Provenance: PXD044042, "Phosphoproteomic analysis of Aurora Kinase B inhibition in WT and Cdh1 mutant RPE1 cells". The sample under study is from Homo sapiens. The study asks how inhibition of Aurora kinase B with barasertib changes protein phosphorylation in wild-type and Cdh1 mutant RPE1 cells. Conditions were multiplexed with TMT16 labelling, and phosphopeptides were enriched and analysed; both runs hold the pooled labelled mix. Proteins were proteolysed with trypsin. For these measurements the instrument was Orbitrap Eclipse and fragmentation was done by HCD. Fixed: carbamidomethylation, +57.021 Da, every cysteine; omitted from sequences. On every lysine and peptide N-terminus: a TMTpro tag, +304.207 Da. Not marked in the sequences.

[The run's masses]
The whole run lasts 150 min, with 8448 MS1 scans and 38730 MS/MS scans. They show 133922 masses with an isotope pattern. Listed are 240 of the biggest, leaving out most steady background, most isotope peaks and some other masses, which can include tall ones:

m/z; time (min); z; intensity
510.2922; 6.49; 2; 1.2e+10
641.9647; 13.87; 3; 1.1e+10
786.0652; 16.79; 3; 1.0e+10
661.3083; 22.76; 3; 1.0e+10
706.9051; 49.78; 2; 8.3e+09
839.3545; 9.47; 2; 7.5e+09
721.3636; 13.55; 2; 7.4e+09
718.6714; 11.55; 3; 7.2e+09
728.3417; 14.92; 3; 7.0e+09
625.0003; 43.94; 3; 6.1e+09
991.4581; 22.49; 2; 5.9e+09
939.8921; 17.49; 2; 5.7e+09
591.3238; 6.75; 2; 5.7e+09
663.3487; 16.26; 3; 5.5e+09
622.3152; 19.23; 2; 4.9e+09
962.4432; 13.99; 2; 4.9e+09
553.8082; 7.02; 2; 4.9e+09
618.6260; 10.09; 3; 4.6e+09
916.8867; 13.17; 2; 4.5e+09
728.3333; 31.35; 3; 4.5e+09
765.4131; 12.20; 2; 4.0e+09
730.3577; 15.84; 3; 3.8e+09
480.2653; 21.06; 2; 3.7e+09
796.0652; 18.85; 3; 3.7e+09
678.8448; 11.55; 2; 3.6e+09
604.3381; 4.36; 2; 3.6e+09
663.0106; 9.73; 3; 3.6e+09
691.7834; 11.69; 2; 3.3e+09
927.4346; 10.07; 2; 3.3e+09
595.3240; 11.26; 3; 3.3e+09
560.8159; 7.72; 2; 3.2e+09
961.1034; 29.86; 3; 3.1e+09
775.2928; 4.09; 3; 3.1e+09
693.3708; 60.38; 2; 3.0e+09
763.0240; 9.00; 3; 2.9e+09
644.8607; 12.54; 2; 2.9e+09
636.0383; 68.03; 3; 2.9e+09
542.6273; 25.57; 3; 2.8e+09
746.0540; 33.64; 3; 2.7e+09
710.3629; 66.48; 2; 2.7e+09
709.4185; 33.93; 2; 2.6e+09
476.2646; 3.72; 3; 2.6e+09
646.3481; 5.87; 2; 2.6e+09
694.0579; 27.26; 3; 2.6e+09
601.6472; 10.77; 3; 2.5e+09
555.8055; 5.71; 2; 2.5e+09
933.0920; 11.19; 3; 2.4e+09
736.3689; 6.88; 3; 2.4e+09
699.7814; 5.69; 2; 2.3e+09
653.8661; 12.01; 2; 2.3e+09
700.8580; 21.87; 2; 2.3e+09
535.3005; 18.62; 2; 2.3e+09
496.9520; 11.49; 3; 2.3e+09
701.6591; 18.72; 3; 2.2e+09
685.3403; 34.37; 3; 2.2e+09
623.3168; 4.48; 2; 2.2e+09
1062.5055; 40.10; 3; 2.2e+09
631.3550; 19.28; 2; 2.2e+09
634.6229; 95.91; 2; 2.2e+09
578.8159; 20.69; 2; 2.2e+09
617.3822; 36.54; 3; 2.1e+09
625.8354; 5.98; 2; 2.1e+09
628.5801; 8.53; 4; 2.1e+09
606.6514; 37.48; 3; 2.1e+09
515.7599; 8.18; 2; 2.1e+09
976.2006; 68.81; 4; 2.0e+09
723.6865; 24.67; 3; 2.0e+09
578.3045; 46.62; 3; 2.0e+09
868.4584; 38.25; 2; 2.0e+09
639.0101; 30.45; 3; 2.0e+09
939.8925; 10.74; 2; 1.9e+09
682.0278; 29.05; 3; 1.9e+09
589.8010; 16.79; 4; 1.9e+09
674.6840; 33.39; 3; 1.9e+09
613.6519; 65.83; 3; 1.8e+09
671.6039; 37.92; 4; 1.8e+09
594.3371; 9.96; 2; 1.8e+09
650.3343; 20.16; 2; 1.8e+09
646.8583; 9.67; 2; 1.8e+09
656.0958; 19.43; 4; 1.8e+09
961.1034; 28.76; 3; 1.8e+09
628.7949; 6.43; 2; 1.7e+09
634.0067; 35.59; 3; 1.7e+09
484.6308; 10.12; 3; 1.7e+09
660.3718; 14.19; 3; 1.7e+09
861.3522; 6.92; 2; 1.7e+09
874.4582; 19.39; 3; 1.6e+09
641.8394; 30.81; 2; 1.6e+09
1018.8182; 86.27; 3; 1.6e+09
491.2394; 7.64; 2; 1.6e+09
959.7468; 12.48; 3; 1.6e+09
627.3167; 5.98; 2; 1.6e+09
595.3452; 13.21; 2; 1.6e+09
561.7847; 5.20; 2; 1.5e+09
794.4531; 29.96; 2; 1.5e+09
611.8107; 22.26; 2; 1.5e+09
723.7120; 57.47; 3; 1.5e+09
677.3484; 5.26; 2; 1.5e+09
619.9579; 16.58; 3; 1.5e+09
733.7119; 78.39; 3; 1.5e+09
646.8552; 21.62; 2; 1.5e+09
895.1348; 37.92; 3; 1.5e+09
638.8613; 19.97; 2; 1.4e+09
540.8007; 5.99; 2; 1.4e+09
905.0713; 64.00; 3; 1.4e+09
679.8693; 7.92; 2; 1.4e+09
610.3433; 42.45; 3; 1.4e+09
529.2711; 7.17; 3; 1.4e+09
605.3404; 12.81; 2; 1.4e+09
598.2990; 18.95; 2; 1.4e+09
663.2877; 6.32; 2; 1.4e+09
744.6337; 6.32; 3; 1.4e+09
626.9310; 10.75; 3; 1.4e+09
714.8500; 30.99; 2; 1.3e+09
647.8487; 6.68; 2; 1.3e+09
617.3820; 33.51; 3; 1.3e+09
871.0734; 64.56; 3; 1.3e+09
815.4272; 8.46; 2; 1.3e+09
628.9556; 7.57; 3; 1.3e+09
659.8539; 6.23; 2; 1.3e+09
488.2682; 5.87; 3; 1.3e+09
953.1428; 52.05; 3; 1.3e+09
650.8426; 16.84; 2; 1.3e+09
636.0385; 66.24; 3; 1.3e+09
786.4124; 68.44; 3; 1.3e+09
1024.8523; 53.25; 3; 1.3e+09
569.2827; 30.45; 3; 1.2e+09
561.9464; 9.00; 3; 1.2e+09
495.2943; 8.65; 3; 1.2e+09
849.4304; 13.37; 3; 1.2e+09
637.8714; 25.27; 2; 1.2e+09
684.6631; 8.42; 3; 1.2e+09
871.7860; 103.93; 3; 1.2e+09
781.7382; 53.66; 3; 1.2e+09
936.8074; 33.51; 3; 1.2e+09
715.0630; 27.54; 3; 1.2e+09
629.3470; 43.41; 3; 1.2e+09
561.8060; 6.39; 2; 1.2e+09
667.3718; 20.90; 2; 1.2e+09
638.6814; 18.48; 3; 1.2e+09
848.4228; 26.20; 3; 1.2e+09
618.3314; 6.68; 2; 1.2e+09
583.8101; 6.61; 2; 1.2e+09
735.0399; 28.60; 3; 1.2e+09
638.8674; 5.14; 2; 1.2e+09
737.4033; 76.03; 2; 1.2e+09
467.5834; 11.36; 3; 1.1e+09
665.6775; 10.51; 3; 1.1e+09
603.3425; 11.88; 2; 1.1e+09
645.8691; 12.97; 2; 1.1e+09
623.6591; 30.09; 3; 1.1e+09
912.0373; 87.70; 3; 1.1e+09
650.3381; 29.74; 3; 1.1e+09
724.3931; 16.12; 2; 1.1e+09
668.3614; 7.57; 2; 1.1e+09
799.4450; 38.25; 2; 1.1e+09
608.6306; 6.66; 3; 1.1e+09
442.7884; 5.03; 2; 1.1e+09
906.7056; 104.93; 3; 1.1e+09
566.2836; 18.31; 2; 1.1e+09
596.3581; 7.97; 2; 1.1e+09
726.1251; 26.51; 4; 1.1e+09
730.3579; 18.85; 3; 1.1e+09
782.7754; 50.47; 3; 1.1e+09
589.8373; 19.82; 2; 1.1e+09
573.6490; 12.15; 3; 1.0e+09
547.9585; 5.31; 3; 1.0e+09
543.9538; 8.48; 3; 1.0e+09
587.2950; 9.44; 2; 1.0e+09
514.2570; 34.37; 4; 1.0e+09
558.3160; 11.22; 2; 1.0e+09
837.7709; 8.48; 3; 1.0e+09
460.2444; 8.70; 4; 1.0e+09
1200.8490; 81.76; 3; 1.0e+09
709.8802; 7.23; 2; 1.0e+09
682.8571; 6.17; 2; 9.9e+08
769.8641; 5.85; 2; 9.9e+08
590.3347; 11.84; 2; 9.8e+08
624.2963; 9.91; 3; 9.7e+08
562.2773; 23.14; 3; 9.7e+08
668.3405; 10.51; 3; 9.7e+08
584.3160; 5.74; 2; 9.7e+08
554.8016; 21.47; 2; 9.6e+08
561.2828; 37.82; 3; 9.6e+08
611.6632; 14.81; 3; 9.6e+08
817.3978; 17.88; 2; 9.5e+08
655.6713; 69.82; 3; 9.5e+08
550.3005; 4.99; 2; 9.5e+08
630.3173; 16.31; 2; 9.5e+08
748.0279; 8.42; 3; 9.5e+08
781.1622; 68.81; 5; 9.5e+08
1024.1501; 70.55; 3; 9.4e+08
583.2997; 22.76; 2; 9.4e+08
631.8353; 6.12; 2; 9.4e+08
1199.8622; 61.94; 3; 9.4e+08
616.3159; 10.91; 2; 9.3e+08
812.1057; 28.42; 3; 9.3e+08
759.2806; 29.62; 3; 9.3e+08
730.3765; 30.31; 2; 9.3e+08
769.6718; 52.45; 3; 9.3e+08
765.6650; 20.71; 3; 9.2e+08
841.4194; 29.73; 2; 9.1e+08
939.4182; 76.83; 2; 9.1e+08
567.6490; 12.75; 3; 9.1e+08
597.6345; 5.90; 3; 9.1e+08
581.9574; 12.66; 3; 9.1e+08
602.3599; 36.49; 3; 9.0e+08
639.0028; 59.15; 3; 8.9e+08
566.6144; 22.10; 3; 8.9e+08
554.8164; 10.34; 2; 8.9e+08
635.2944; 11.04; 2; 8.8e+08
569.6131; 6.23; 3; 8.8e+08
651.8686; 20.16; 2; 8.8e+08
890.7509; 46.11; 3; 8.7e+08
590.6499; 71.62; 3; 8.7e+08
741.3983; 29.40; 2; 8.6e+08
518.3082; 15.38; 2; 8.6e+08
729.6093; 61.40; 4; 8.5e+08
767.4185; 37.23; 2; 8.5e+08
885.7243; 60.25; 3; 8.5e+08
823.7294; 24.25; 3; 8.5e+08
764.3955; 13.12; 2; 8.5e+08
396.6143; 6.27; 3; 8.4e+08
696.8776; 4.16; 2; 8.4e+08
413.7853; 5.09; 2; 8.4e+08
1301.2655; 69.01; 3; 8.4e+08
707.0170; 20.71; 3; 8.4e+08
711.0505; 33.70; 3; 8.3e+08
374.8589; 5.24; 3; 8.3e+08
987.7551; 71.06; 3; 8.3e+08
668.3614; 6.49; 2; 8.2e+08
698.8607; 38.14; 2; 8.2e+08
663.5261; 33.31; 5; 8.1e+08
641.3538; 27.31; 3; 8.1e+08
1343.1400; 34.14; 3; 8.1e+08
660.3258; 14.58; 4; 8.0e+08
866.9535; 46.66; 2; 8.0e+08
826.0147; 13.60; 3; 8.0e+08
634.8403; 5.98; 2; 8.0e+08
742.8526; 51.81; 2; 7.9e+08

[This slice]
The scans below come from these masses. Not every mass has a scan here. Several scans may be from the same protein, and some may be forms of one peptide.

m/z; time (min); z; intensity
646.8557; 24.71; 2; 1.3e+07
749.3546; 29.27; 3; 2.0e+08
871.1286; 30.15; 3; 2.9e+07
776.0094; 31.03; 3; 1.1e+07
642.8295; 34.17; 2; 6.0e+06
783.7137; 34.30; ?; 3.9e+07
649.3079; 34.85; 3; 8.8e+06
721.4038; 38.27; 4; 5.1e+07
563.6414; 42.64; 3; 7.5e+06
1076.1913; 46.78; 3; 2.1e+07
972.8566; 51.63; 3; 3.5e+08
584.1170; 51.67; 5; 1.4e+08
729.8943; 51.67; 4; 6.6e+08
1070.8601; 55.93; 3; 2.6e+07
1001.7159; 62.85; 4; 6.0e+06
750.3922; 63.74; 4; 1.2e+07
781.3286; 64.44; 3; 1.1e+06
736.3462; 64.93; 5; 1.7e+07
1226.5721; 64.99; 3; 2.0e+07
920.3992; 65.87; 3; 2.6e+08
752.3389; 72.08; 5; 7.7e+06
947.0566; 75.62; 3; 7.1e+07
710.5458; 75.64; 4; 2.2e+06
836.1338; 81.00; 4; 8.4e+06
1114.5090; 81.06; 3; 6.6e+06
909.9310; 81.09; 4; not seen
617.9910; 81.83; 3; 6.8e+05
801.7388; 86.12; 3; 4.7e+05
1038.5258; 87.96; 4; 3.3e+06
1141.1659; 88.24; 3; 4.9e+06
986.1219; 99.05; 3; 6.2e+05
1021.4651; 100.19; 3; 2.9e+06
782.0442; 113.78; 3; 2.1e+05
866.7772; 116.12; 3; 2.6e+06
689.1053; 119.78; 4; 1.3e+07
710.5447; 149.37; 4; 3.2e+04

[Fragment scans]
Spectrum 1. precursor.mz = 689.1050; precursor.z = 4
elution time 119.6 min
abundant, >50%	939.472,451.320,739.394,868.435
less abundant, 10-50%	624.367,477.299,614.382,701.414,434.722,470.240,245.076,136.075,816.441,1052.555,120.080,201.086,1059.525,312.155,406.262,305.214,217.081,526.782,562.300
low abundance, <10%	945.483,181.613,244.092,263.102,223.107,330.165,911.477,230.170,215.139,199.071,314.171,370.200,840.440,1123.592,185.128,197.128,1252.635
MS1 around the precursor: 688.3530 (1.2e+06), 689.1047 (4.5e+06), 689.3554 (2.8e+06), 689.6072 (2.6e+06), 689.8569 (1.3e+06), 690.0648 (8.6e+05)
Best match: TAFDEAIAELDTLNEDSYK - very strong
Matched peaks: 451.320 [y1] | 614.382 [y2] | 701.414 [y3] | 816.441 [y4] | 945.483 [y5] | 1059.525 [y6] | 406.262 [b1] | 477.299 [b2] | 624.367 [b3] | 739.394 [b4] | 868.435 [b5] | 939.472 [b6] | 1052.555 [b7] | 1123.592 [b8] | 1252.635 [b9] | 840.440 [a5] | 911.477 [a6] | 185.128 [int(AI)] | 197.128 [int(TL-18)] | 199.071 [int(DT-18)] | 201.086 [int(EA)] | 215.139 [int(TL)] | 217.081 [int(DT)] | 244.092 [int(NE)] | 245.076 [int(DE)] | 263.102 [int(FD)] | 312.155 [int(LDT-18)] | 314.171 [int(EAI)] | 330.165 [int(LDT)] | 120.080 [Imm-F] | 136.075 [Imm-Y] | 305.214 [whole tag]

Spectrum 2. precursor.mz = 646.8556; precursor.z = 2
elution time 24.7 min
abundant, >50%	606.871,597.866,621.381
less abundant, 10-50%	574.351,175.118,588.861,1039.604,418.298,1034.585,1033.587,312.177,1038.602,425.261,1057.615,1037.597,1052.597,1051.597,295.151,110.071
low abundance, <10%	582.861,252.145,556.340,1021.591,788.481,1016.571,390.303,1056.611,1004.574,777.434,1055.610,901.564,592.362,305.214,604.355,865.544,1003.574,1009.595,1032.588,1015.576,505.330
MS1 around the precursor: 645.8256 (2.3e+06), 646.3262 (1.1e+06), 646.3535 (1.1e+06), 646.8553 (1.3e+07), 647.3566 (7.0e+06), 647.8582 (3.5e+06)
Best match: LSS(ph)PVLHR - very strong
Matched peaks: 175.118 [y1] | 312.177 [y2] | 425.261 [y3] | 621.381 [y5] | 418.298 [b1] | 505.330 [b2] | 295.151 [y2-17] | 604.355 [y5-17] | 777.434 [y7-98] | 574.351 [b3-98] | 390.303 [a1] | 597.866 [prec-98^2] | 110.071 [Imm-H] | 305.214 [whole tag]

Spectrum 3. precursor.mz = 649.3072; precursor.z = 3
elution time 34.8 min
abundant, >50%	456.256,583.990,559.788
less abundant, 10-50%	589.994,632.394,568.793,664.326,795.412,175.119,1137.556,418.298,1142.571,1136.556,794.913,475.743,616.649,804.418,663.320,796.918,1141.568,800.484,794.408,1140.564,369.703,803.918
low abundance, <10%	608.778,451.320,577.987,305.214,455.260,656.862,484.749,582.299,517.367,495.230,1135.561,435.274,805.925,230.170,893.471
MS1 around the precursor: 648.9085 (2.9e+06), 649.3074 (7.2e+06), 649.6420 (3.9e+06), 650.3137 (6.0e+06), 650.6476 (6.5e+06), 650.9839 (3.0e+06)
Best match: LVDVS(ph)PDRGS(ph)PPSR - strong
Matched peaks: 175.119 [y1] | 456.256 [y4] | 418.298 [b1] | 517.367 [b2] | 632.394 [b3] | 582.299 [y6-98] | 369.703 [y7-98^2] | 475.743 [y9-98^2] | 608.778 [y11-98^2] | 800.484 [b5-98] | 616.649 [prec-98^3] | 305.214 [whole tag]

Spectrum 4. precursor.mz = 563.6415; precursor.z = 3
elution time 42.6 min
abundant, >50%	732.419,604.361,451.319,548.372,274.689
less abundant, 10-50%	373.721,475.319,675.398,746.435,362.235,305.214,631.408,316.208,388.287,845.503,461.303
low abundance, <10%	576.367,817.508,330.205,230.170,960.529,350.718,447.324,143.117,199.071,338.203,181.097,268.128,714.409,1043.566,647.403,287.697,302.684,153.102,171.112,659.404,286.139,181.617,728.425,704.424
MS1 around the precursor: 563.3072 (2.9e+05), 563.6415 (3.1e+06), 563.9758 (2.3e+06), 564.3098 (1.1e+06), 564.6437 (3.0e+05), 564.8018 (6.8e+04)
Best match: GLEAGLDT(ph)PK - very strong
Matched peaks: 451.319 [y1] | 548.372 [y2] | 274.689 [y2^2] | 362.235 [b1] | 475.319 [b2] | 604.361 [b3] | 675.398 [b4] | 732.419 [b5] | 845.503 [b6] | 960.529 [b7] | 631.408 [y3-98] | 316.208 [y3-98^2] | 746.435 [y4-98] | 373.721 [y4-98^2] | 714.409 [b5-18] | 1043.566 [b8-98] | 447.324 [a2] | 576.367 [a3] | 647.403 [a4] | 704.424 [a5] | 817.508 [a6] | 143.117 [int(GL-28)] | 171.112 [int(GL)] | 286.139 [int(GLD)] | 305.214 [whole tag]

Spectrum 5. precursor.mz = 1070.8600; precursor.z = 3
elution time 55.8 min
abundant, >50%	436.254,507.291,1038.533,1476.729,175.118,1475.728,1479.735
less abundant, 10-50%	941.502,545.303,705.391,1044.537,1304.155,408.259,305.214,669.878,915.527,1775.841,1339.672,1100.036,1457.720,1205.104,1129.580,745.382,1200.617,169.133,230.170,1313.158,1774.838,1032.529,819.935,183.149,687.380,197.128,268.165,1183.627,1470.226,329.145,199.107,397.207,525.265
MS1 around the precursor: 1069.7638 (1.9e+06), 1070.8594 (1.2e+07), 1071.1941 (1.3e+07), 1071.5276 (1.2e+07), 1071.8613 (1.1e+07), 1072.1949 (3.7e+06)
Best match: MAPTPIPTRS(ph)PSDSSTASTPVAEQIER - strong
Matched peaks: 175.118 [y1] | 545.303 [y4] | 745.382 [y6] | 941.502 [y8] | 1129.580 [y10] | 1200.617 [y11] | 1475.728 [y14] | 1774.838 [y17] | 436.254 [b1] | 507.291 [b2] | 705.391 [b4] | 915.527 [b6] | 1457.720 [y14-18] | 687.380 [b4-18] | 669.878 [b10-98^2] | 408.259 [a1] | 169.133 [int(PV-28)] | 197.128 [int(PV)] | 199.107 [int(PT)] | 268.165 [int(PVA)] | 329.145 [int(AEQ)] | 397.207 [int(PVAE)] | 525.265 [int(PVAEQ)] | 305.214 [whole tag] | 1476.729 [y14+i] | 1775.841 [y17+i]

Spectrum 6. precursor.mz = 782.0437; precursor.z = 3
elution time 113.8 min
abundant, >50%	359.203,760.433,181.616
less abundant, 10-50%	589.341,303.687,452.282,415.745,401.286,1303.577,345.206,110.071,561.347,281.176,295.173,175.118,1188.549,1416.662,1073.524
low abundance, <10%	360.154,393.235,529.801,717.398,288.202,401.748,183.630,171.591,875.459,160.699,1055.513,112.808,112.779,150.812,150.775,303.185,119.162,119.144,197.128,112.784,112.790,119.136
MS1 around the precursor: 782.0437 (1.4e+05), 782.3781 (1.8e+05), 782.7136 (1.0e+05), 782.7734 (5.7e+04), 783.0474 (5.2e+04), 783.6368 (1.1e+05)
Best match: FHQLLDDES(ph)DPFDILR - very strong
Matched peaks: 175.118 [y1] | 288.202 [y2] | 401.286 [y3] | 760.433 [y6] | 875.459 [y7] | 452.282 [b1] | 589.341 [b2] | 295.173 [b2^2] | 717.398 [b3] | 359.203 [b3^2] | 415.745 [b4^2] | 529.801 [b6^2] | 1073.524 [y9-98] | 1188.549 [y10-98] | 1303.577 [y11-98] | 1416.662 [y12-98] | 561.347 [a2] | 360.154 [int(DPF)] | 110.071 [Imm-H]

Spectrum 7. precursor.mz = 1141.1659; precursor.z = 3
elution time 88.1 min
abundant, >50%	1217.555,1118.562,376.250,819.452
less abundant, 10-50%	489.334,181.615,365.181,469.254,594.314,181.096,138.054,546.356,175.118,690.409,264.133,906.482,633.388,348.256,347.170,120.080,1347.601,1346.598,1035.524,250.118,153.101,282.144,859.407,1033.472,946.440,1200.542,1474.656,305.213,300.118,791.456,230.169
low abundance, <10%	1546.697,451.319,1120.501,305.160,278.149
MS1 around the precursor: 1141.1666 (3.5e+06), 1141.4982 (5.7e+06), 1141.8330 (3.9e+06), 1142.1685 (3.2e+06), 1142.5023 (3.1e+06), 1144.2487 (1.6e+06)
Best match: AIGSGESET(ph)PPST(ph)PTAQEPSSSGGFEFFR - weak or AIGSGESET(ph)PPS(ph)TPTAQEPSSSGGFEFFR - very weak or AIGSGESET(ph)PPSTPT(ph)AQEPSSSGGFEFFR - very weak
Matched peaks (top candidate): 175.118 [y1] | 469.254 [y3] | 859.407 [y7] | 946.440 [y8] | 1033.472 [y9] | 1120.501 [y10] | 1217.555 [y11] | 1346.598 [y12] | 1474.656 [y13] | 376.250 [b1] | 489.334 [b2] | 546.356 [b3] | 633.388 [b4] | 690.409 [b5] | 819.452 [b6] | 906.482 [b7] | 1035.524 [b8] | 305.160 [y2-17] | 1118.562 [b9-98] | 348.256 [a1] | 791.456 [a6] | 264.133 [int(PPS-18)] | 282.144 [int(PPS)] | 120.080 [Imm-F] | 305.213 [whole tag] | 1347.601 [y12+i]

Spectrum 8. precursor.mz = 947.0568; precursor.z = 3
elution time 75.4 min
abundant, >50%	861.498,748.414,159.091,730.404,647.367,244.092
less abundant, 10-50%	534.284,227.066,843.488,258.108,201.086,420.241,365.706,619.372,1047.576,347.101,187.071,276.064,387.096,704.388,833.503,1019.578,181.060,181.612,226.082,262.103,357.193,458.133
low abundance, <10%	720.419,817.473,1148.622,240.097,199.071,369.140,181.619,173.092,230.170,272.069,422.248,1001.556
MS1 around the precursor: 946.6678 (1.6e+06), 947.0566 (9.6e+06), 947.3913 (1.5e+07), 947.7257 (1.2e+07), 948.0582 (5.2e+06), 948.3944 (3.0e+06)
Best match: DNLTLWTSDS(ph)AGEECDAAEGAEN - weak or DNLTLWTS(ph)DSAGEECDAAEGAEN - weak
Matched peaks (top candidate): 262.103 [y2] | 420.241 [b1] | 534.284 [b2] | 647.367 [b3] | 748.414 [b4] | 861.498 [b5] | 1047.576 [b6] | 1148.622 [b7] | 244.092 [y2-18] | 730.404 [b4-18] | 843.488 [b5-18] | 619.372 [a3] | 720.419 [a4] | 833.503 [a5] | 1019.578 [a6] | 173.092 [int(AE-28)] | 187.071 [int(GE)] | 201.086 [int(AE)] | 240.097 [int(AGE-18)] | 258.108 [int(AGE)] | 276.064 [int(CD)] | 347.101 [int(CDA)] | 159.091 [Imm-W]

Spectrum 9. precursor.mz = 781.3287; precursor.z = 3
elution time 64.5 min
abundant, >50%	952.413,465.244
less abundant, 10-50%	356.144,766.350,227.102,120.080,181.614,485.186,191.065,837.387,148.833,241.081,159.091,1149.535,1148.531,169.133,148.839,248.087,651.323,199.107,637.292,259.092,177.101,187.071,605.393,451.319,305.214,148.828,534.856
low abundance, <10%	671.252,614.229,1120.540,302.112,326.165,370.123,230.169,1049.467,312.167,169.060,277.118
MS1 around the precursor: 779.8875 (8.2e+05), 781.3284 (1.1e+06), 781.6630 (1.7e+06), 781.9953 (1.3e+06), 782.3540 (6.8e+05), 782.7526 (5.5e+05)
Best match: CWDADPVPEEEEGFEGGD - very strong
Matched peaks: 191.065 [y2] | 248.087 [y3] | 465.244 [b1] | 651.323 [b2] | 766.350 [b3] | 837.387 [b4] | 952.413 [b5] | 1049.467 [b6] | 1148.531 [b7] | 1120.540 [a7] | 187.071 [int(DA)] | 199.107 [int(PE-28)] | 227.102 [int(PE)] | 241.081 [int(EE-18)] | 259.092 [int(EE)] | 277.118 [int(FE)] | 302.112 [int(WD)] | 356.144 [int(PEE)] | 485.186 [int(PEEE)] | 614.229 [int(PEEEE)] | 671.252 [int(PEEEEG)] | 120.080 [Imm-F] | 159.091 [Imm-W] | 305.214 [whole tag] | 1149.535 [b7+i]

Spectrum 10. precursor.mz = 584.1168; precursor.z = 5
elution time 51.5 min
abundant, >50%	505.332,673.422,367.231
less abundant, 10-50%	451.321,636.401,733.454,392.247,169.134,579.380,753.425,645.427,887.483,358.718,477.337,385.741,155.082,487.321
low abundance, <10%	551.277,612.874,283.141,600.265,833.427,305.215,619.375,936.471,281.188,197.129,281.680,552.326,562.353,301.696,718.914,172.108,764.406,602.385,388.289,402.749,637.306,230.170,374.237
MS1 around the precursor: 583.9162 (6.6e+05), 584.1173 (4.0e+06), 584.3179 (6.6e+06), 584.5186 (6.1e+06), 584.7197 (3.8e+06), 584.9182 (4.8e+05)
Best match: SLPAPVAQRPDS(ph)PGGGLQAPGQK - very strong
Matched peaks: 451.321 [y1] | 579.380 [y2] | 636.401 [y3] | 733.454 [y4] | 367.231 [y4^2] | 402.749 [y5^2] | 392.247 [b1] | 505.332 [b2] | 602.385 [b3] | 673.422 [b4] | 612.874 [b9^2] | 718.914 [b11^2] | 936.471 [b16^2] | 562.353 [y2-17] | 281.680 [y2-17^2] | 619.375 [y3-17] | 358.718 [y4-17^2] | 487.321 [b2-18] | 753.425 [b12-98^2] | 887.483 [b16-98^2] | 477.337 [a2] | 645.427 [a4] | 155.082 [int(PG)] | 169.134 [int(PV-28)] | 197.129 [int(PV)] | 283.141 [int(PGQ)] | 552.326 [int(PVAQR)] | 305.215 [whole tag]

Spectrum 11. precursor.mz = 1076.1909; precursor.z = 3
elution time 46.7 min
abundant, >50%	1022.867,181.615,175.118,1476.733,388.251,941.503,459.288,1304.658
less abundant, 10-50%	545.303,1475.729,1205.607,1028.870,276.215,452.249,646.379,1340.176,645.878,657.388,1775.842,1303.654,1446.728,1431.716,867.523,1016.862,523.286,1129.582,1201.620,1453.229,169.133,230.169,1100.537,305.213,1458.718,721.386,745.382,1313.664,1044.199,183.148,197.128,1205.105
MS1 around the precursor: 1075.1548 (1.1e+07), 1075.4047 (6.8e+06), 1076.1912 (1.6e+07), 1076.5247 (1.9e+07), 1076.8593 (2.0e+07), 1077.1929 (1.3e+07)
Relative to scan 5, this peptide measures about 15.99 Da heavier. Recurring here: scan 5's y1, y4, y6, y8, y10 and y14. Shifted by that mass: that scan's b1 to 452.249, b2 to 523.286, b4 to 721.386.
Best match: M(ox)APTPIPTRS(ph)PSDSSTASTPVAEQIER - weak or M(ox)APTPIPTRSPS(ph)DSSTASTPVAEQIER - very weak or M(ox)APTPIPT(ph)RSPSDSSTASTPVAEQIER - very weak or M(ox)APT(ph)PIPTRSPSDSSTASTPVAEQIER - very weak
Matched peaks (top candidate): 175.118 [y1] | 545.303 [y4] | 745.382 [y6] | 941.503 [y8] | 1129.582 [y10] | 1475.729 [y14] | 452.249 [b1] | 523.286 [b2] | 721.386 [b4] | 1303.654 [y25-98^2] | 459.288 [b2-64] | 657.388 [b4-64] | 867.523 [b6-64] | 305.213 [whole tag]

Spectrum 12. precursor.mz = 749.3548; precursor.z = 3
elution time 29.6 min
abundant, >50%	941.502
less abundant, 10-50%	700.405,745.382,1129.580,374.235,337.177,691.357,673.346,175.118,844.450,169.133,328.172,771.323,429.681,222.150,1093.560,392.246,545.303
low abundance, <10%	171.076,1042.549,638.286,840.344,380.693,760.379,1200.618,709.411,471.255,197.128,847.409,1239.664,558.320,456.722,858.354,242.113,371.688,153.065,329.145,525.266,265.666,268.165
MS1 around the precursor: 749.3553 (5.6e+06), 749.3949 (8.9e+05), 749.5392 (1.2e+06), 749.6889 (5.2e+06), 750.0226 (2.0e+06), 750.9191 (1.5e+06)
Relative to scan 5, the neutral mass is about 964.52 Da lighter. The peaks in common include scan 5's y1, y4, y6, y8, y10 and y11.
Best match: S(ph)PSDSSTASTPVAEQIER - moderate or SPS(ph)DSSTASTPVAEQIER - very weak
Matched peaks (top candidate): 175.118 [y1] | 545.303 [y4] | 745.382 [y6] | 844.450 [y7] | 941.502 [y8] | 471.255 [y8^2] | 1042.549 [y9] | 1129.580 [y10] | 1200.618 [y11] | 771.323 [b4] | 858.354 [b5] | 558.320 [b3-98] | 638.286 [b3-18] | 673.346 [b4-98] | 760.379 [b5-98] | 840.344 [b5-18] | 847.409 [b6-98] | 169.133 [int(PV-28)] | 197.128 [int(PV)] | 268.165 [int(PVA)] | 329.145 [int(AEQ)] | 525.266 [int(PVAEQ)]

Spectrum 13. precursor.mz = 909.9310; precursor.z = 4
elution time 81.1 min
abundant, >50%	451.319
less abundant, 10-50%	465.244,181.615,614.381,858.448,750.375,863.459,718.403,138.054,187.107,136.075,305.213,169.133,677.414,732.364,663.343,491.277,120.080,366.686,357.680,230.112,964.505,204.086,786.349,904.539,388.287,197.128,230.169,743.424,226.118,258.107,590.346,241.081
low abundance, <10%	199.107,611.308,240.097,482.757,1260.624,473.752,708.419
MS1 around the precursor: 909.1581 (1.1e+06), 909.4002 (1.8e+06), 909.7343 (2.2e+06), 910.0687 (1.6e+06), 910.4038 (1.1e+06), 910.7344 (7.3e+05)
Best match: unassigned

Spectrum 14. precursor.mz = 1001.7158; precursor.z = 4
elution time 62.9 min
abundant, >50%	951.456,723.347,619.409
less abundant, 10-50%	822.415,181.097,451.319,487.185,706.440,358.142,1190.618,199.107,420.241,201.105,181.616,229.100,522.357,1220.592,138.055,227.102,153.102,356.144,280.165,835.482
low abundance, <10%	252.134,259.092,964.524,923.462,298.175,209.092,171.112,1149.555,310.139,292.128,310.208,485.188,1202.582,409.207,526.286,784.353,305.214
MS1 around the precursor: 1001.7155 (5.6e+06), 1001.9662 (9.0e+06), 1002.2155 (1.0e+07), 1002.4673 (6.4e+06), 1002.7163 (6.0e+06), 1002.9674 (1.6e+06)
Best match: DTSDVEPTAPMEEPTVVEESQGT(ph)PEEESPAK - weak or DTSDVEPTAPMEEPTVVEES(ph)QGTPEEESPAK - very weak or DTSDVEPTAPMEEPT(ph)VVEESQGTPEEESPAK - very weak
Matched peaks (top candidate): 451.319 [y1] | 522.357 [y2] | 619.409 [y3] | 310.208 [y3^2] | 706.440 [y4] | 835.482 [y5] | 964.524 [y6] | 1190.618 [y8] | 420.241 [b1] | 723.347 [b4] | 822.415 [b5] | 951.456 [b6] | 1149.555 [b8] | 1220.592 [b9] | 1202.582 [b9-18] | 923.462 [a6] | 171.112 [int(PT-28)] | 181.097 [int(PT-18)] | 199.107 [int(PT)] | 201.105 [int(PM-28)] | 209.092 [int(EP-18)] | 227.102 [int(EP)] | 229.100 [int(PM)] | 259.092 [int(EE)] | 280.165 [int(PTV-18)] | 298.175 [int(PTV)] | 356.144 [int(EEP)] | 358.142 [int(PME)] | 485.188 [int(PEEE)] | 487.185 [int(PMEE)] | 526.286 [int(PTVVE)] | 305.214 [whole tag]

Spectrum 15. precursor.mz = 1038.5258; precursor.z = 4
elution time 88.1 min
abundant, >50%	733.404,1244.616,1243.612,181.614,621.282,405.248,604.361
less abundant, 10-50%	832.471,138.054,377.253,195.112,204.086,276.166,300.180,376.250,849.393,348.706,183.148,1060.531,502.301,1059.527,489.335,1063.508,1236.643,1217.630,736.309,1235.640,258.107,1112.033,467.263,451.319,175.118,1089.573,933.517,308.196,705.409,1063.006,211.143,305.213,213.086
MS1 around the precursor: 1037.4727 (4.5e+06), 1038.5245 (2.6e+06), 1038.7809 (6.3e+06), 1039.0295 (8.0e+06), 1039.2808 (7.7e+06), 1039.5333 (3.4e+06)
Best match: ALDEVTSSQPPPLPPPPPPAQETQEPSPILDSEETR - strong
Matched peaks: 175.118 [y1] | 276.166 [y2] | 621.282 [y5] | 736.309 [y6] | 849.393 [y7] | 1059.527 [y9] | 1243.612 [y11] | 376.250 [b1] | 489.335 [b2] | 604.361 [b3] | 733.404 [b4] | 832.471 [b5] | 933.517 [b6] | 1235.640 [b9] | 1089.573 [b8-18] | 1217.630 [b9-18] | 705.409 [a4] | 183.148 [int(PL-28)] | 195.112 [int(PP)] | 211.143 [int(PL)] | 258.107 [int(QE)] | 308.196 [int(PPL)] | 405.248 [int(PPPL)] | 502.301 [int(PPPLP)] | 305.213 [whole tag] | 1060.531 [y9+i] | 1236.643 [b9+i] | 1244.616 [y11+i]

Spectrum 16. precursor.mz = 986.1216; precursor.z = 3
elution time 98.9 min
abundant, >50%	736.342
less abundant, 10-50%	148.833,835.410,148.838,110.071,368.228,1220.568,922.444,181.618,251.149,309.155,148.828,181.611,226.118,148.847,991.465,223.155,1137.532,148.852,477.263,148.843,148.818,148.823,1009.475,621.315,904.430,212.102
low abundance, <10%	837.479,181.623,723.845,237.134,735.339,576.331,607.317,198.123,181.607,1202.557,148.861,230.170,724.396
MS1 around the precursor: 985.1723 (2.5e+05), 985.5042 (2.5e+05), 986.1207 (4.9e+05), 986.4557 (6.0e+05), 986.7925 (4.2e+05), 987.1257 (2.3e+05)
Best match: GDGSDVSSQT(ph)PQTSSDWLEQVHLV - weak or GDGSDVSSQTPQTSS(ph)DWLEQVHLV - very weak or GDGSDVSSQTPQTS(ph)SDWLEQVHLV - very weak or GDGSDVSSQTPQT(ph)SSDWLEQVHLV - very weak
Matched peaks (top candidate): 368.228 [y3] | 724.396 [y6] | 837.479 [y7] | 477.263 [b2] | 621.315 [b4] | 736.342 [b5] | 835.410 [b6] | 922.444 [b7] | 1009.475 [b8] | 1137.532 [b9] | 904.430 [b7-18] | 991.465 [b8-18] | 1220.568 [b10-98] | 198.123 [int(PQ-28)] | 223.155 [int(HL-28)] | 226.118 [int(PQ)] | 237.134 [int(VH)] | 251.149 [int(HL)] | 110.071 [Imm-H]

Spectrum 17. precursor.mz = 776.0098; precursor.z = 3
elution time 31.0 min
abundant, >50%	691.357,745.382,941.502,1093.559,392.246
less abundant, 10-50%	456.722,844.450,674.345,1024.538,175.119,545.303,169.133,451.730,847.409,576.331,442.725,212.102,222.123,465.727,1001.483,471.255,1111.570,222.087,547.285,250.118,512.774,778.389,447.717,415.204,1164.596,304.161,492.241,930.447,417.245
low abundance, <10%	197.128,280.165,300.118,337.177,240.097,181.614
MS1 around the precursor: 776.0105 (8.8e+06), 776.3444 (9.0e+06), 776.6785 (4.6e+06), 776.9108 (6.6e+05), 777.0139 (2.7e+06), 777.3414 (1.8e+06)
Relative to scan 5, the neutral mass is about 884.55 Da lighter. Shared peaks include that scan's y1, y4, y6 and y8.
Best match: SPSDSS(ph)TAST(ph)PVAEQIER - moderate or SPSDSST(ph)AST(ph)PVAEQIER - very weak
Matched peaks (top candidate): 175.119 [y1] | 304.161 [y2] | 417.245 [y3] | 545.303 [y4] | 674.345 [y5] | 745.382 [y6] | 844.450 [y7] | 941.502 [y8] | 471.255 [y8^2] | 392.246 [b1] | 576.331 [b3] | 691.357 [b4] | 778.389 [b5] | 1024.538 [y9-98] | 512.774 [y9-98^2] | 1111.570 [y10-98] | 847.409 [b6-98] | 169.133 [int(PV-28)] | 197.128 [int(PV)] | 300.118 [int(PSD)]

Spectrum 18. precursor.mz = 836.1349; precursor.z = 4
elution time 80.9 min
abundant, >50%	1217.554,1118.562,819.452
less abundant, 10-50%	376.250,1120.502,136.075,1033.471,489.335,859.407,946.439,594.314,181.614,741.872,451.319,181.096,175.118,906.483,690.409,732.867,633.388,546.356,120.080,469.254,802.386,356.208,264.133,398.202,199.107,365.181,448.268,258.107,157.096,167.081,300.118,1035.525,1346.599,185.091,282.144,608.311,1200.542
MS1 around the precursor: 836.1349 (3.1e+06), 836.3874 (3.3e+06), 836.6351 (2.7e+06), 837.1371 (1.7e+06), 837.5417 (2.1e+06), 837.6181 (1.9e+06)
Best match: AIGSGESET(ph)PPSTPTAQEPSSSGGFEFFR - strong
Matched peaks: 175.118 [y1] | 469.254 [y3] | 802.386 [y6] | 859.407 [y7] | 946.439 [y8] | 1033.471 [y9] | 1120.502 [y10] | 1217.554 [y11] | 1346.599 [y12] | 376.250 [b1] | 489.335 [b2] | 546.356 [b3] | 633.388 [b4] | 690.409 [b5] | 819.452 [b6] | 906.483 [b7] | 1035.525 [b8] | 1118.562 [b9-98] | 157.096 [int(PS-28)] | 167.081 [int(PS-18)] | 181.096 [int(TP-18)] | 185.091 [int(PS)] | 199.107 [int(TP)] | 258.107 [int(QE)] | 264.133 [int(PPS-18)] | 282.144 [int(PPS)] | 398.202 [int(PTAQ)] | 120.080 [Imm-F]

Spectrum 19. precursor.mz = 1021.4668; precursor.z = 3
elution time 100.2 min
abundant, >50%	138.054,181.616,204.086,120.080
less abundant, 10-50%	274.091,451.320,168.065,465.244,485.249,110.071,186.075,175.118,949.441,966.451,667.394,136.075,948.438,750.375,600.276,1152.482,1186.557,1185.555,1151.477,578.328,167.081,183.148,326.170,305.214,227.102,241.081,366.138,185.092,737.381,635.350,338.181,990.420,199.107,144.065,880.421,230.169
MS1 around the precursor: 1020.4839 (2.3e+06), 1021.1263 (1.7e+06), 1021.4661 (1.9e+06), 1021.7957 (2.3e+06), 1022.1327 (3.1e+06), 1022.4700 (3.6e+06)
Best match: CIGDESFALGSQNEVYCLDDFYR - strong
Matched peaks: 175.118 [y1] | 338.181 [y2] | 485.249 [y3] | 600.276 [y4] | 1151.477 [y8] | 465.244 [b1] | 578.328 [b2] | 635.350 [b3] | 750.375 [b4] | 966.451 [b6] | 948.438 [b6-18] | 120.080 [Imm-F] | 136.075 [Imm-Y] | 305.214 [whole tag] | 949.441 [b6-18+i] | 1152.482 [y8+i]

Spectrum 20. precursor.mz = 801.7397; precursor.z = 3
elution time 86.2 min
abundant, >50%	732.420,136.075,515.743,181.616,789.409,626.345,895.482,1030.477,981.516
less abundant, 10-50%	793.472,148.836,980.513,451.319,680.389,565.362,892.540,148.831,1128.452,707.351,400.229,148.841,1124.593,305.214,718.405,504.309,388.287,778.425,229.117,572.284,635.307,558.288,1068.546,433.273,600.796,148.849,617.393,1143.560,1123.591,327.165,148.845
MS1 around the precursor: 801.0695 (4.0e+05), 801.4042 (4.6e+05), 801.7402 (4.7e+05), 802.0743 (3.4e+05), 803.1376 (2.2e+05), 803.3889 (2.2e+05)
Best match: SSFYGS(ph)DIGNVVLDNK - very strong
Matched peaks: 451.319 [y1] | 565.362 [y2] | 680.389 [y3] | 793.472 [y4] | 892.540 [y5] | 626.345 [b3] | 789.409 [b4] | 1128.452 [b7] | 1030.477 [b7-98] | 1143.560 [b8-98] | 136.075 [Imm-Y] | 305.214 [whole tag]

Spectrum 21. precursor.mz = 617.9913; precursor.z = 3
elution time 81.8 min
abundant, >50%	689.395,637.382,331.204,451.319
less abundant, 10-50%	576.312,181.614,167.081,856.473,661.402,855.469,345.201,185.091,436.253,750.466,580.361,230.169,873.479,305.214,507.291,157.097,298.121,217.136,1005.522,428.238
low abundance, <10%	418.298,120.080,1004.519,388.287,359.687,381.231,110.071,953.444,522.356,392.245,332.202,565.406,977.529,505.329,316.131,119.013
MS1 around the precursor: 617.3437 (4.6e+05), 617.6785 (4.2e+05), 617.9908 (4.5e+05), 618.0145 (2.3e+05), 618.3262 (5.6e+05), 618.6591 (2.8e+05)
Best match: MAS(ph)IPSMIGEK - very strong
Matched peaks: 451.319 [y1] | 580.361 [y2] | 637.382 [y3] | 750.466 [y4] | 436.253 [b1] | 507.291 [b2] | 576.312 [b3-98] | 689.395 [b4-98] | 873.479 [b6-98] | 953.444 [b6-18] | 1004.519 [b7-98] | 157.097 [int(PS-28)] | 167.081 [int(PS-18)] | 185.091 [int(PS)] | 298.121 [int(PSM-18)] | 316.131 [int(PSM)] | 305.214 [whole tag]

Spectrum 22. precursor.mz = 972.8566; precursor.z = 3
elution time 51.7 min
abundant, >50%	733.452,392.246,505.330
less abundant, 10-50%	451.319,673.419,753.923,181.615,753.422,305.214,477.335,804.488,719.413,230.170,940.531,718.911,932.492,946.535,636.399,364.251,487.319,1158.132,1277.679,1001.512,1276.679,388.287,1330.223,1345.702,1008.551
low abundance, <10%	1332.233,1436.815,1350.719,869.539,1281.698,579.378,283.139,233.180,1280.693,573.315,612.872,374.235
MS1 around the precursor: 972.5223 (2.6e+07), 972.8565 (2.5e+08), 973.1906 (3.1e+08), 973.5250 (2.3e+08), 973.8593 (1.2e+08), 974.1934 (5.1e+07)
The same neutral mass as scan 10, at another charge and at about the same time. Recurring here: scan 10's b2, b4, b9^2, b11^2, y1, y2, y3 and y4.
Best match: SLPAPVAQRPDS(ph)PGGGLQAPGQK - very strong
Matched peaks: 451.319 [y1] | 579.378 [y2] | 636.399 [y3] | 733.452 [y4] | 804.488 [y5] | 392.246 [b1] | 505.330 [b2] | 673.419 [b4] | 869.539 [b6] | 612.872 [b9^2] | 1436.815 [b11] | 718.911 [b11^2] | 487.319 [b2-18] | 753.422 [b12-98^2] | 364.251 [a1] | 477.335 [a2] | 283.139 [int(PGQ)] | 305.214 [whole tag] | 719.413 [b11^2+i] | 753.923 [b12-98^2+i]

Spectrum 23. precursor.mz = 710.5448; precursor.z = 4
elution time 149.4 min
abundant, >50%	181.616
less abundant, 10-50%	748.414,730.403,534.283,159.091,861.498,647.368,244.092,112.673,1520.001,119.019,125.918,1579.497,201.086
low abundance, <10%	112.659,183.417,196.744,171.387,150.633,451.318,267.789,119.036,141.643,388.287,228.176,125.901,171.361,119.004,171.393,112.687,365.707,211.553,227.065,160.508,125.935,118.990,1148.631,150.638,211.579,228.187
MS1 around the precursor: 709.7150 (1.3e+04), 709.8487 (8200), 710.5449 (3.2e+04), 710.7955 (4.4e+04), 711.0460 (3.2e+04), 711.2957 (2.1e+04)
Best match: DNLTLWTSDS(ph)AGEECDAAEGAEN - very weak or DNLTLWTS(ph)DSAGEECDAAEGAEN - very weak
Matched peaks (top candidate): 534.283 [b2] | 647.368 [b3] | 748.414 [b4] | 861.498 [b5] | 1148.631 [b7] | 244.092 [y2-18] | 730.403 [b4-18] | 159.091 [Imm-W]

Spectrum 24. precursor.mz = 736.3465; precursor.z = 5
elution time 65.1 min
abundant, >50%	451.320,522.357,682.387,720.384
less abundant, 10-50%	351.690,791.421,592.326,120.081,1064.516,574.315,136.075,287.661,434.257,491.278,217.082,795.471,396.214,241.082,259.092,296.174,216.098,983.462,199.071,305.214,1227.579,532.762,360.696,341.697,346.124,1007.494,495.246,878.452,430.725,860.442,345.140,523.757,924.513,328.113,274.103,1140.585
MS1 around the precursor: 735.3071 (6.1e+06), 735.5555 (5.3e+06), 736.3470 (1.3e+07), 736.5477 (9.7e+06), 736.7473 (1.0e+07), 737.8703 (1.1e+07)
Best match: EGTQASEGYFSQSQEEEFAQSEELCAK - very strong
Matched peaks: 451.320 [y1] | 522.357 [y2] | 682.387 [y3] | 341.697 [y3^2] | 795.471 [y4] | 924.513 [y5] | 1140.585 [y7] | 434.257 [b1] | 491.278 [b2] | 592.326 [b3] | 720.384 [b4] | 791.421 [b5] | 878.452 [b6] | 1007.494 [b7] | 1064.516 [b8] | 1227.579 [b9] | 574.315 [b3-18] | 860.442 [b6-18] | 199.071 [int(SE-18)] | 216.098 [int(SQ)] | 217.082 [int(SE)] | 241.082 [int(EE-18)] | 259.092 [int(EE)] | 274.103 [int(SEG)] | 328.113 [int(SEE-18)] | 345.140 [int(SQE)] | 346.124 [int(SEE)] | 120.081 [Imm-F] | 136.075 [Imm-Y] | 305.214 [whole tag]

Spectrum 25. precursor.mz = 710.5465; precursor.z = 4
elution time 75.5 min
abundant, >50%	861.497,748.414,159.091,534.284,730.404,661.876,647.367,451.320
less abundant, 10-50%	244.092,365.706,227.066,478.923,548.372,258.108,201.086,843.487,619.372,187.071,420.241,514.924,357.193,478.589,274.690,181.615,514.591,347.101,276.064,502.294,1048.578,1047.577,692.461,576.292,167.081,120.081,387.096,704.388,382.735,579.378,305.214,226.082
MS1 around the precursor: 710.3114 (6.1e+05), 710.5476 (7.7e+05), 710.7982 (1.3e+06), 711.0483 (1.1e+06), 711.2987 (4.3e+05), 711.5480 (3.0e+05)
Best match: DNLTLWTS(ph)DSAGEECDAAEGAEN - very weak or DNLTLWTSDS(ph)AGEECDAAEGAEN - very weak or DNLTLWT(ph)SDSAGEECDAAEGAEN - very weak
Matched peaks (top candidate): 420.241 [b1] | 534.284 [b2] | 647.367 [b3] | 748.414 [b4] | 861.497 [b5] | 1047.577 [b6] | 244.092 [y2-18] | 730.404 [b4-18] | 843.487 [b5-18] | 619.372 [a3] | 187.071 [int(GE)] | 201.086 [int(AE)] | 258.108 [int(AGE)] | 276.064 [int(CD)] | 347.101 [int(CDA)] | 159.091 [Imm-W] | 305.214 [whole tag] | 1048.578 [b6+i]

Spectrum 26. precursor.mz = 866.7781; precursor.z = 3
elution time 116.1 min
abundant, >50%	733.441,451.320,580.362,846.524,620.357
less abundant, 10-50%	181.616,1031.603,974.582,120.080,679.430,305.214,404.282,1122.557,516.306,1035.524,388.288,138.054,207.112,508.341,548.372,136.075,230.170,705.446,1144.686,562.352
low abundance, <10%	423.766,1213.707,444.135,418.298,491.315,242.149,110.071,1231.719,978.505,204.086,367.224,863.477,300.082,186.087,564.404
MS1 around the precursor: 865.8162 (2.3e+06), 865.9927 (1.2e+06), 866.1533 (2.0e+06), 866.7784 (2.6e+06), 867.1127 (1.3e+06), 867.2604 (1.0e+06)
Best match: VSELLQGLSFSGDS(ph)DVEK - very strong
Matched peaks: 451.320 [y1] | 580.362 [y2] | 679.430 [y3] | 404.282 [b1] | 491.315 [b2] | 620.357 [b3] | 733.441 [b4] | 846.524 [b5] | 974.582 [b6] | 1031.603 [b7] | 1144.686 [b8] | 1231.719 [b9] | 562.352 [y2-18] | 863.477 [y5-98] | 978.505 [y6-98] | 1035.524 [y7-98] | 1122.557 [y8-98] | 1213.707 [b9-18] | 705.446 [a4] | 186.087 [int(QG)] | 242.149 [int(LQ)] | 120.080 [Imm-F] | 305.214 [whole tag]

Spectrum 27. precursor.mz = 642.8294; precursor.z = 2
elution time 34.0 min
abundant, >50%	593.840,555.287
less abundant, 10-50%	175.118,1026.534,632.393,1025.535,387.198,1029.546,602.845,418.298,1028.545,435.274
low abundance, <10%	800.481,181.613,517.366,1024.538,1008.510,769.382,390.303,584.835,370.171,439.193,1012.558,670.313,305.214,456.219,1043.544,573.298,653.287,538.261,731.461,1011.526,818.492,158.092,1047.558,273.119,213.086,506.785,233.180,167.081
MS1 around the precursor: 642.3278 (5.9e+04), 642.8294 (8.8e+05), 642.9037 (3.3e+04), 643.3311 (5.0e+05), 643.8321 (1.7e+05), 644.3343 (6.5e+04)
Compared with scan 3, the neutral mass is about 661.26 Da lighter. Recurring here: scan 3's b1, b2, b3 and y1.
Best match: LVDVS(ph)PDR - very strong
Matched peaks: 175.118 [y1] | 387.198 [y3] | 418.298 [b1] | 517.366 [b2] | 632.393 [b3] | 731.461 [b4] | 158.092 [y1-17] | 273.119 [y2-17] | 370.171 [y3-17] | 456.219 [y4-98] | 555.287 [y5-98] | 670.313 [y6-98] | 769.382 [y7-98] | 800.481 [b5-98] | 1012.558 [b7-98] | 390.303 [a1] | 593.840 [prec-98^2] | 213.086 [int(PD)] | 305.214 [whole tag]

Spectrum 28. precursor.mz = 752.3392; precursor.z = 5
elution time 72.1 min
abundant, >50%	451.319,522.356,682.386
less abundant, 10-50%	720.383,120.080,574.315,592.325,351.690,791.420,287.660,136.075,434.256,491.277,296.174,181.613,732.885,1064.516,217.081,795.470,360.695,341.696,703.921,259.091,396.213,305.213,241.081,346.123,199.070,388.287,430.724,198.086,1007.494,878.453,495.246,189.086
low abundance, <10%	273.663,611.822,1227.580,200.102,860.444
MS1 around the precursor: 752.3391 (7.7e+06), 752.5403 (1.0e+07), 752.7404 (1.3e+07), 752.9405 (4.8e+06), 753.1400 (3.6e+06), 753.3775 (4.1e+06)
Best match: EGTQASEGYFSQSQEEEFAQS(ph)EELCAK - weak or EGTQASEGYFS(ph)QSQEEEFAQSEELCAK - very weak or EGTQASEGYFSQS(ph)QEEEFAQSEELCAK - very weak
Matched peaks (top candidate): 451.319 [y1] | 522.356 [y2] | 682.386 [y3] | 341.696 [y3^2] | 795.470 [y4] | 434.256 [b1] | 491.277 [b2] | 592.325 [b3] | 720.383 [b4] | 791.420 [b5] | 878.453 [b6] | 1007.494 [b7] | 1064.516 [b8] | 1227.580 [b9] | 574.315 [b3-18] | 860.444 [b6-18] | 189.086 [int(SE-28)] | 199.070 [int(SE-18)] | 200.102 [int(QA)] | 217.081 [int(SE)] | 241.081 [int(EE-18)] | 259.091 [int(EE)] | 120.080 [Imm-F] | 136.075 [Imm-Y] | 305.213 [whole tag]

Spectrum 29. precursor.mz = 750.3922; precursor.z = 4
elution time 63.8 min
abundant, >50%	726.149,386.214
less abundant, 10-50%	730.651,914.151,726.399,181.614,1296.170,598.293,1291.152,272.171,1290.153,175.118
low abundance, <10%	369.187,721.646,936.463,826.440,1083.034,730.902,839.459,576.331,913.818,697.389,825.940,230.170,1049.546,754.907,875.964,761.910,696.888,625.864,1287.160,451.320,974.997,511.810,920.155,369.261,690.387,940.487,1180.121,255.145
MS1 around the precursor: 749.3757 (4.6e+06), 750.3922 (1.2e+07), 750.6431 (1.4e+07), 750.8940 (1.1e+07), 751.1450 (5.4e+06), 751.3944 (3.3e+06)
Best match: KS(ph)ESEVEEAAAIIAQRPDNPR - weak or KSES(ph)EVEEAAAIIAQRPDNPR - very weak
Matched peaks (top candidate): 175.118 [y1] | 272.171 [y2] | 386.214 [y3] | 598.293 [y5] | 696.888 [y13^2] | 369.261 [b1^2] | 255.145 [y2-17] | 369.187 [y3-17] | 936.463 [y8-17] | 1049.546 [y9-17] | 974.997 [y18-17^2] | 511.810 [b4-98^2] | 576.331 [b5-98^2] | 690.387 [b7-98^2] | 754.907 [b8-98^2] | 697.389 [y13^2+i]

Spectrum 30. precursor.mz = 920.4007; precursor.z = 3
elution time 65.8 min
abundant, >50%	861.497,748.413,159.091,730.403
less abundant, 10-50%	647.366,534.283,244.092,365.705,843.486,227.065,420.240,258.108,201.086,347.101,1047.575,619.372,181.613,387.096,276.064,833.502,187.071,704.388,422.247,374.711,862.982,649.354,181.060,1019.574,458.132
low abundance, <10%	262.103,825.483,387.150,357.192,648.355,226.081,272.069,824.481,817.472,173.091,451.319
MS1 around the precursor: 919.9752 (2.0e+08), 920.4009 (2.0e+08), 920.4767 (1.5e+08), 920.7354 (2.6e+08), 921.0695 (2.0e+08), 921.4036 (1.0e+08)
Best match: DNLTLWTSDSAGEECDAAEGAEN - strong
Matched peaks: 262.103 [y2] | 420.240 [b1] | 534.283 [b2] | 647.366 [b3] | 748.413 [b4] | 861.497 [b5] | 1047.575 [b6] | 244.092 [y2-18] | 730.403 [b4-18] | 843.486 [b5-18] | 619.372 [a3] | 833.502 [a5] | 1019.574 [a6] | 173.091 [int(AE-28)] | 187.071 [int(GE)] | 201.086 [int(AE)] | 258.108 [int(AGE)] | 276.064 [int(CD)] | 347.101 [int(CDA)] | 387.150 [int(AGEE)] | 159.091 [Imm-W]

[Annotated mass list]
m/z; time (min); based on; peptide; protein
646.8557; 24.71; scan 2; LSS(ph)PVLHR; DBN1
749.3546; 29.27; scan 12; S(ph)PSDSSTASTPVAEQIER (site uncertain); DBN1
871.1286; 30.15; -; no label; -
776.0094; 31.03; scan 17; SPSDSS(ph)TAST(ph)PVAEQIER (site uncertain); DBN1
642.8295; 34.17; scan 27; LVDVS(ph)PDR; GTSE1
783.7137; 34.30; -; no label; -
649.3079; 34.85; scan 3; LVDVS(ph)PDRGS(ph)PPSR; GTSE1
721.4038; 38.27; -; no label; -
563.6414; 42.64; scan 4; GLEAGLDT(ph)PK; ELFN2
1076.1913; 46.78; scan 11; M(ox)APTPIPTRS(ph)PSDSSTASTPVAEQIER (site uncertain); DBN1
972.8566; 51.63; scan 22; SLPAPVAQRPDS(ph)PGGGLQAPGQK; HABP4
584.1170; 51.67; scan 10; SLPAPVAQRPDS(ph)PGGGLQAPGQK; HABP4
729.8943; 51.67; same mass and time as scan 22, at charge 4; SLPAPVAQRPDS(ph)PGGGLQAPGQK; HABP4
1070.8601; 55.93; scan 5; MAPTPIPTRS(ph)PSDSSTASTPVAEQIER; DBN1
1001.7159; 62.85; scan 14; DTSDVEPTAPMEEPTVVEESQGT(ph)PEEESPAK (site uncertain); HABP4
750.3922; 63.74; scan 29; KS(ph)ESEVEEAAAIIAQRPDNPR (site uncertain); DBN1
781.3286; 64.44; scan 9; CWDADPVPEEEEGFEGGD; DBN1
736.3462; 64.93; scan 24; EGTQASEGYFSQSQEEEFAQSEELCAK; DBN1
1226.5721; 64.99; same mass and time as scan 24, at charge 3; EGTQASEGYFSQSQEEEFAQSEELCAK; DBN1
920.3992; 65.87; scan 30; DNLTLWTSDSAGEECDAAEGAEN; YWHAQ
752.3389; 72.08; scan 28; EGTQASEGYFSQSQEEEFAQS(ph)EELCAK (site uncertain); DBN1
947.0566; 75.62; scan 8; DNLTLWTSDS(ph)AGEECDAAEGAEN (site uncertain); YWHAQ
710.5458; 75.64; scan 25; DNLTLWTS(ph)DSAGEECDAAEGAEN (site uncertain); YWHAQ
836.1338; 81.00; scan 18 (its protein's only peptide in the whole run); AIGSGESET(ph)PPSTPTAQEPSSSGGFEFFR; RIC1 (rests on one peptide)
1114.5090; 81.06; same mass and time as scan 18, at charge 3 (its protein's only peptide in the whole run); AIGSGESET(ph)PPSTPTAQEPSSSGGFEFFR; RIC1 (rests on one peptide)
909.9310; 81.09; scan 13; no label; -
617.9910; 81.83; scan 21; MAS(ph)IPSMIGEK; ELFN2
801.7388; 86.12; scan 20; SSFYGS(ph)DIGNVVLDNK; TRAK1
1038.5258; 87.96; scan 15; ALDEVTSSQPPPLPPPPPPAQETQEPSPILDSEETR; DBN1
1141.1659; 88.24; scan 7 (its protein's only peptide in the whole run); AIGSGESET(ph)PPST(ph)PTAQEPSSSGGFEFFR (site uncertain); RIC1 (rests on one peptide)
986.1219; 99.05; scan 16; GDGSDVSSQT(ph)PQTSSDWLEQVHLV (site uncertain); ANKIB1
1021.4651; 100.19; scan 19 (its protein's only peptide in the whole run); CIGDESFALGSQNEVYCLDDFYR; FBLIM1 (rests on one peptide)
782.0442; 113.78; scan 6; FHQLLDDES(ph)DPFDILR; HABP4
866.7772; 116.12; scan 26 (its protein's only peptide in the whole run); VSELLQGLSFSGDS(ph)DVEK; PGBD1 (rests on one peptide)
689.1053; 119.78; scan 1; TAFDEAIAELDTLNEDSYK; YWHAQ
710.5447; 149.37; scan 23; DNLTLWTSDS(ph)AGEECDAAEGAEN (only a guess); YWHAQ, if the peptide is right

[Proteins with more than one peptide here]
- Scans 1, 8, 25 and 30: 2 peptides of 14-3-3 protein theta (YWHAQ, P27348). These scans cover residues 194-212 and 223-245 of its 245 residues. Scan 23 may belong here too.
- Scans 2, 5, 9, 11, 12, 15, 17, 24, 28 and 29: 7 peptides of Drebrin (DBN1, Q16643). These scans cover residues 140-147, 271-291, 328-390, 589-615 and 632-649 of its 649 residues.
- Scans 3 and 27: 2 peptides of G2 and S phase-expressed protein 1 (GTSE1, Q9NYZ3). These scans cover residues 590-603 of its 739 residues.
- Scans 4 and 21: 2 peptides of Protein phosphatase 1 regulatory subunit 29 (ELFN2, Q5R3F8). These scans cover residues 470-480 and 486-495 of its 820 residues.
- Scans 6, 10, 14 and 22: 3 peptides of Intracellular hyaluronan-binding protein 4 (HABP4, Q5JVS0). These scans cover residues 28-43, 97-119 and 246-276 of its 413 residues.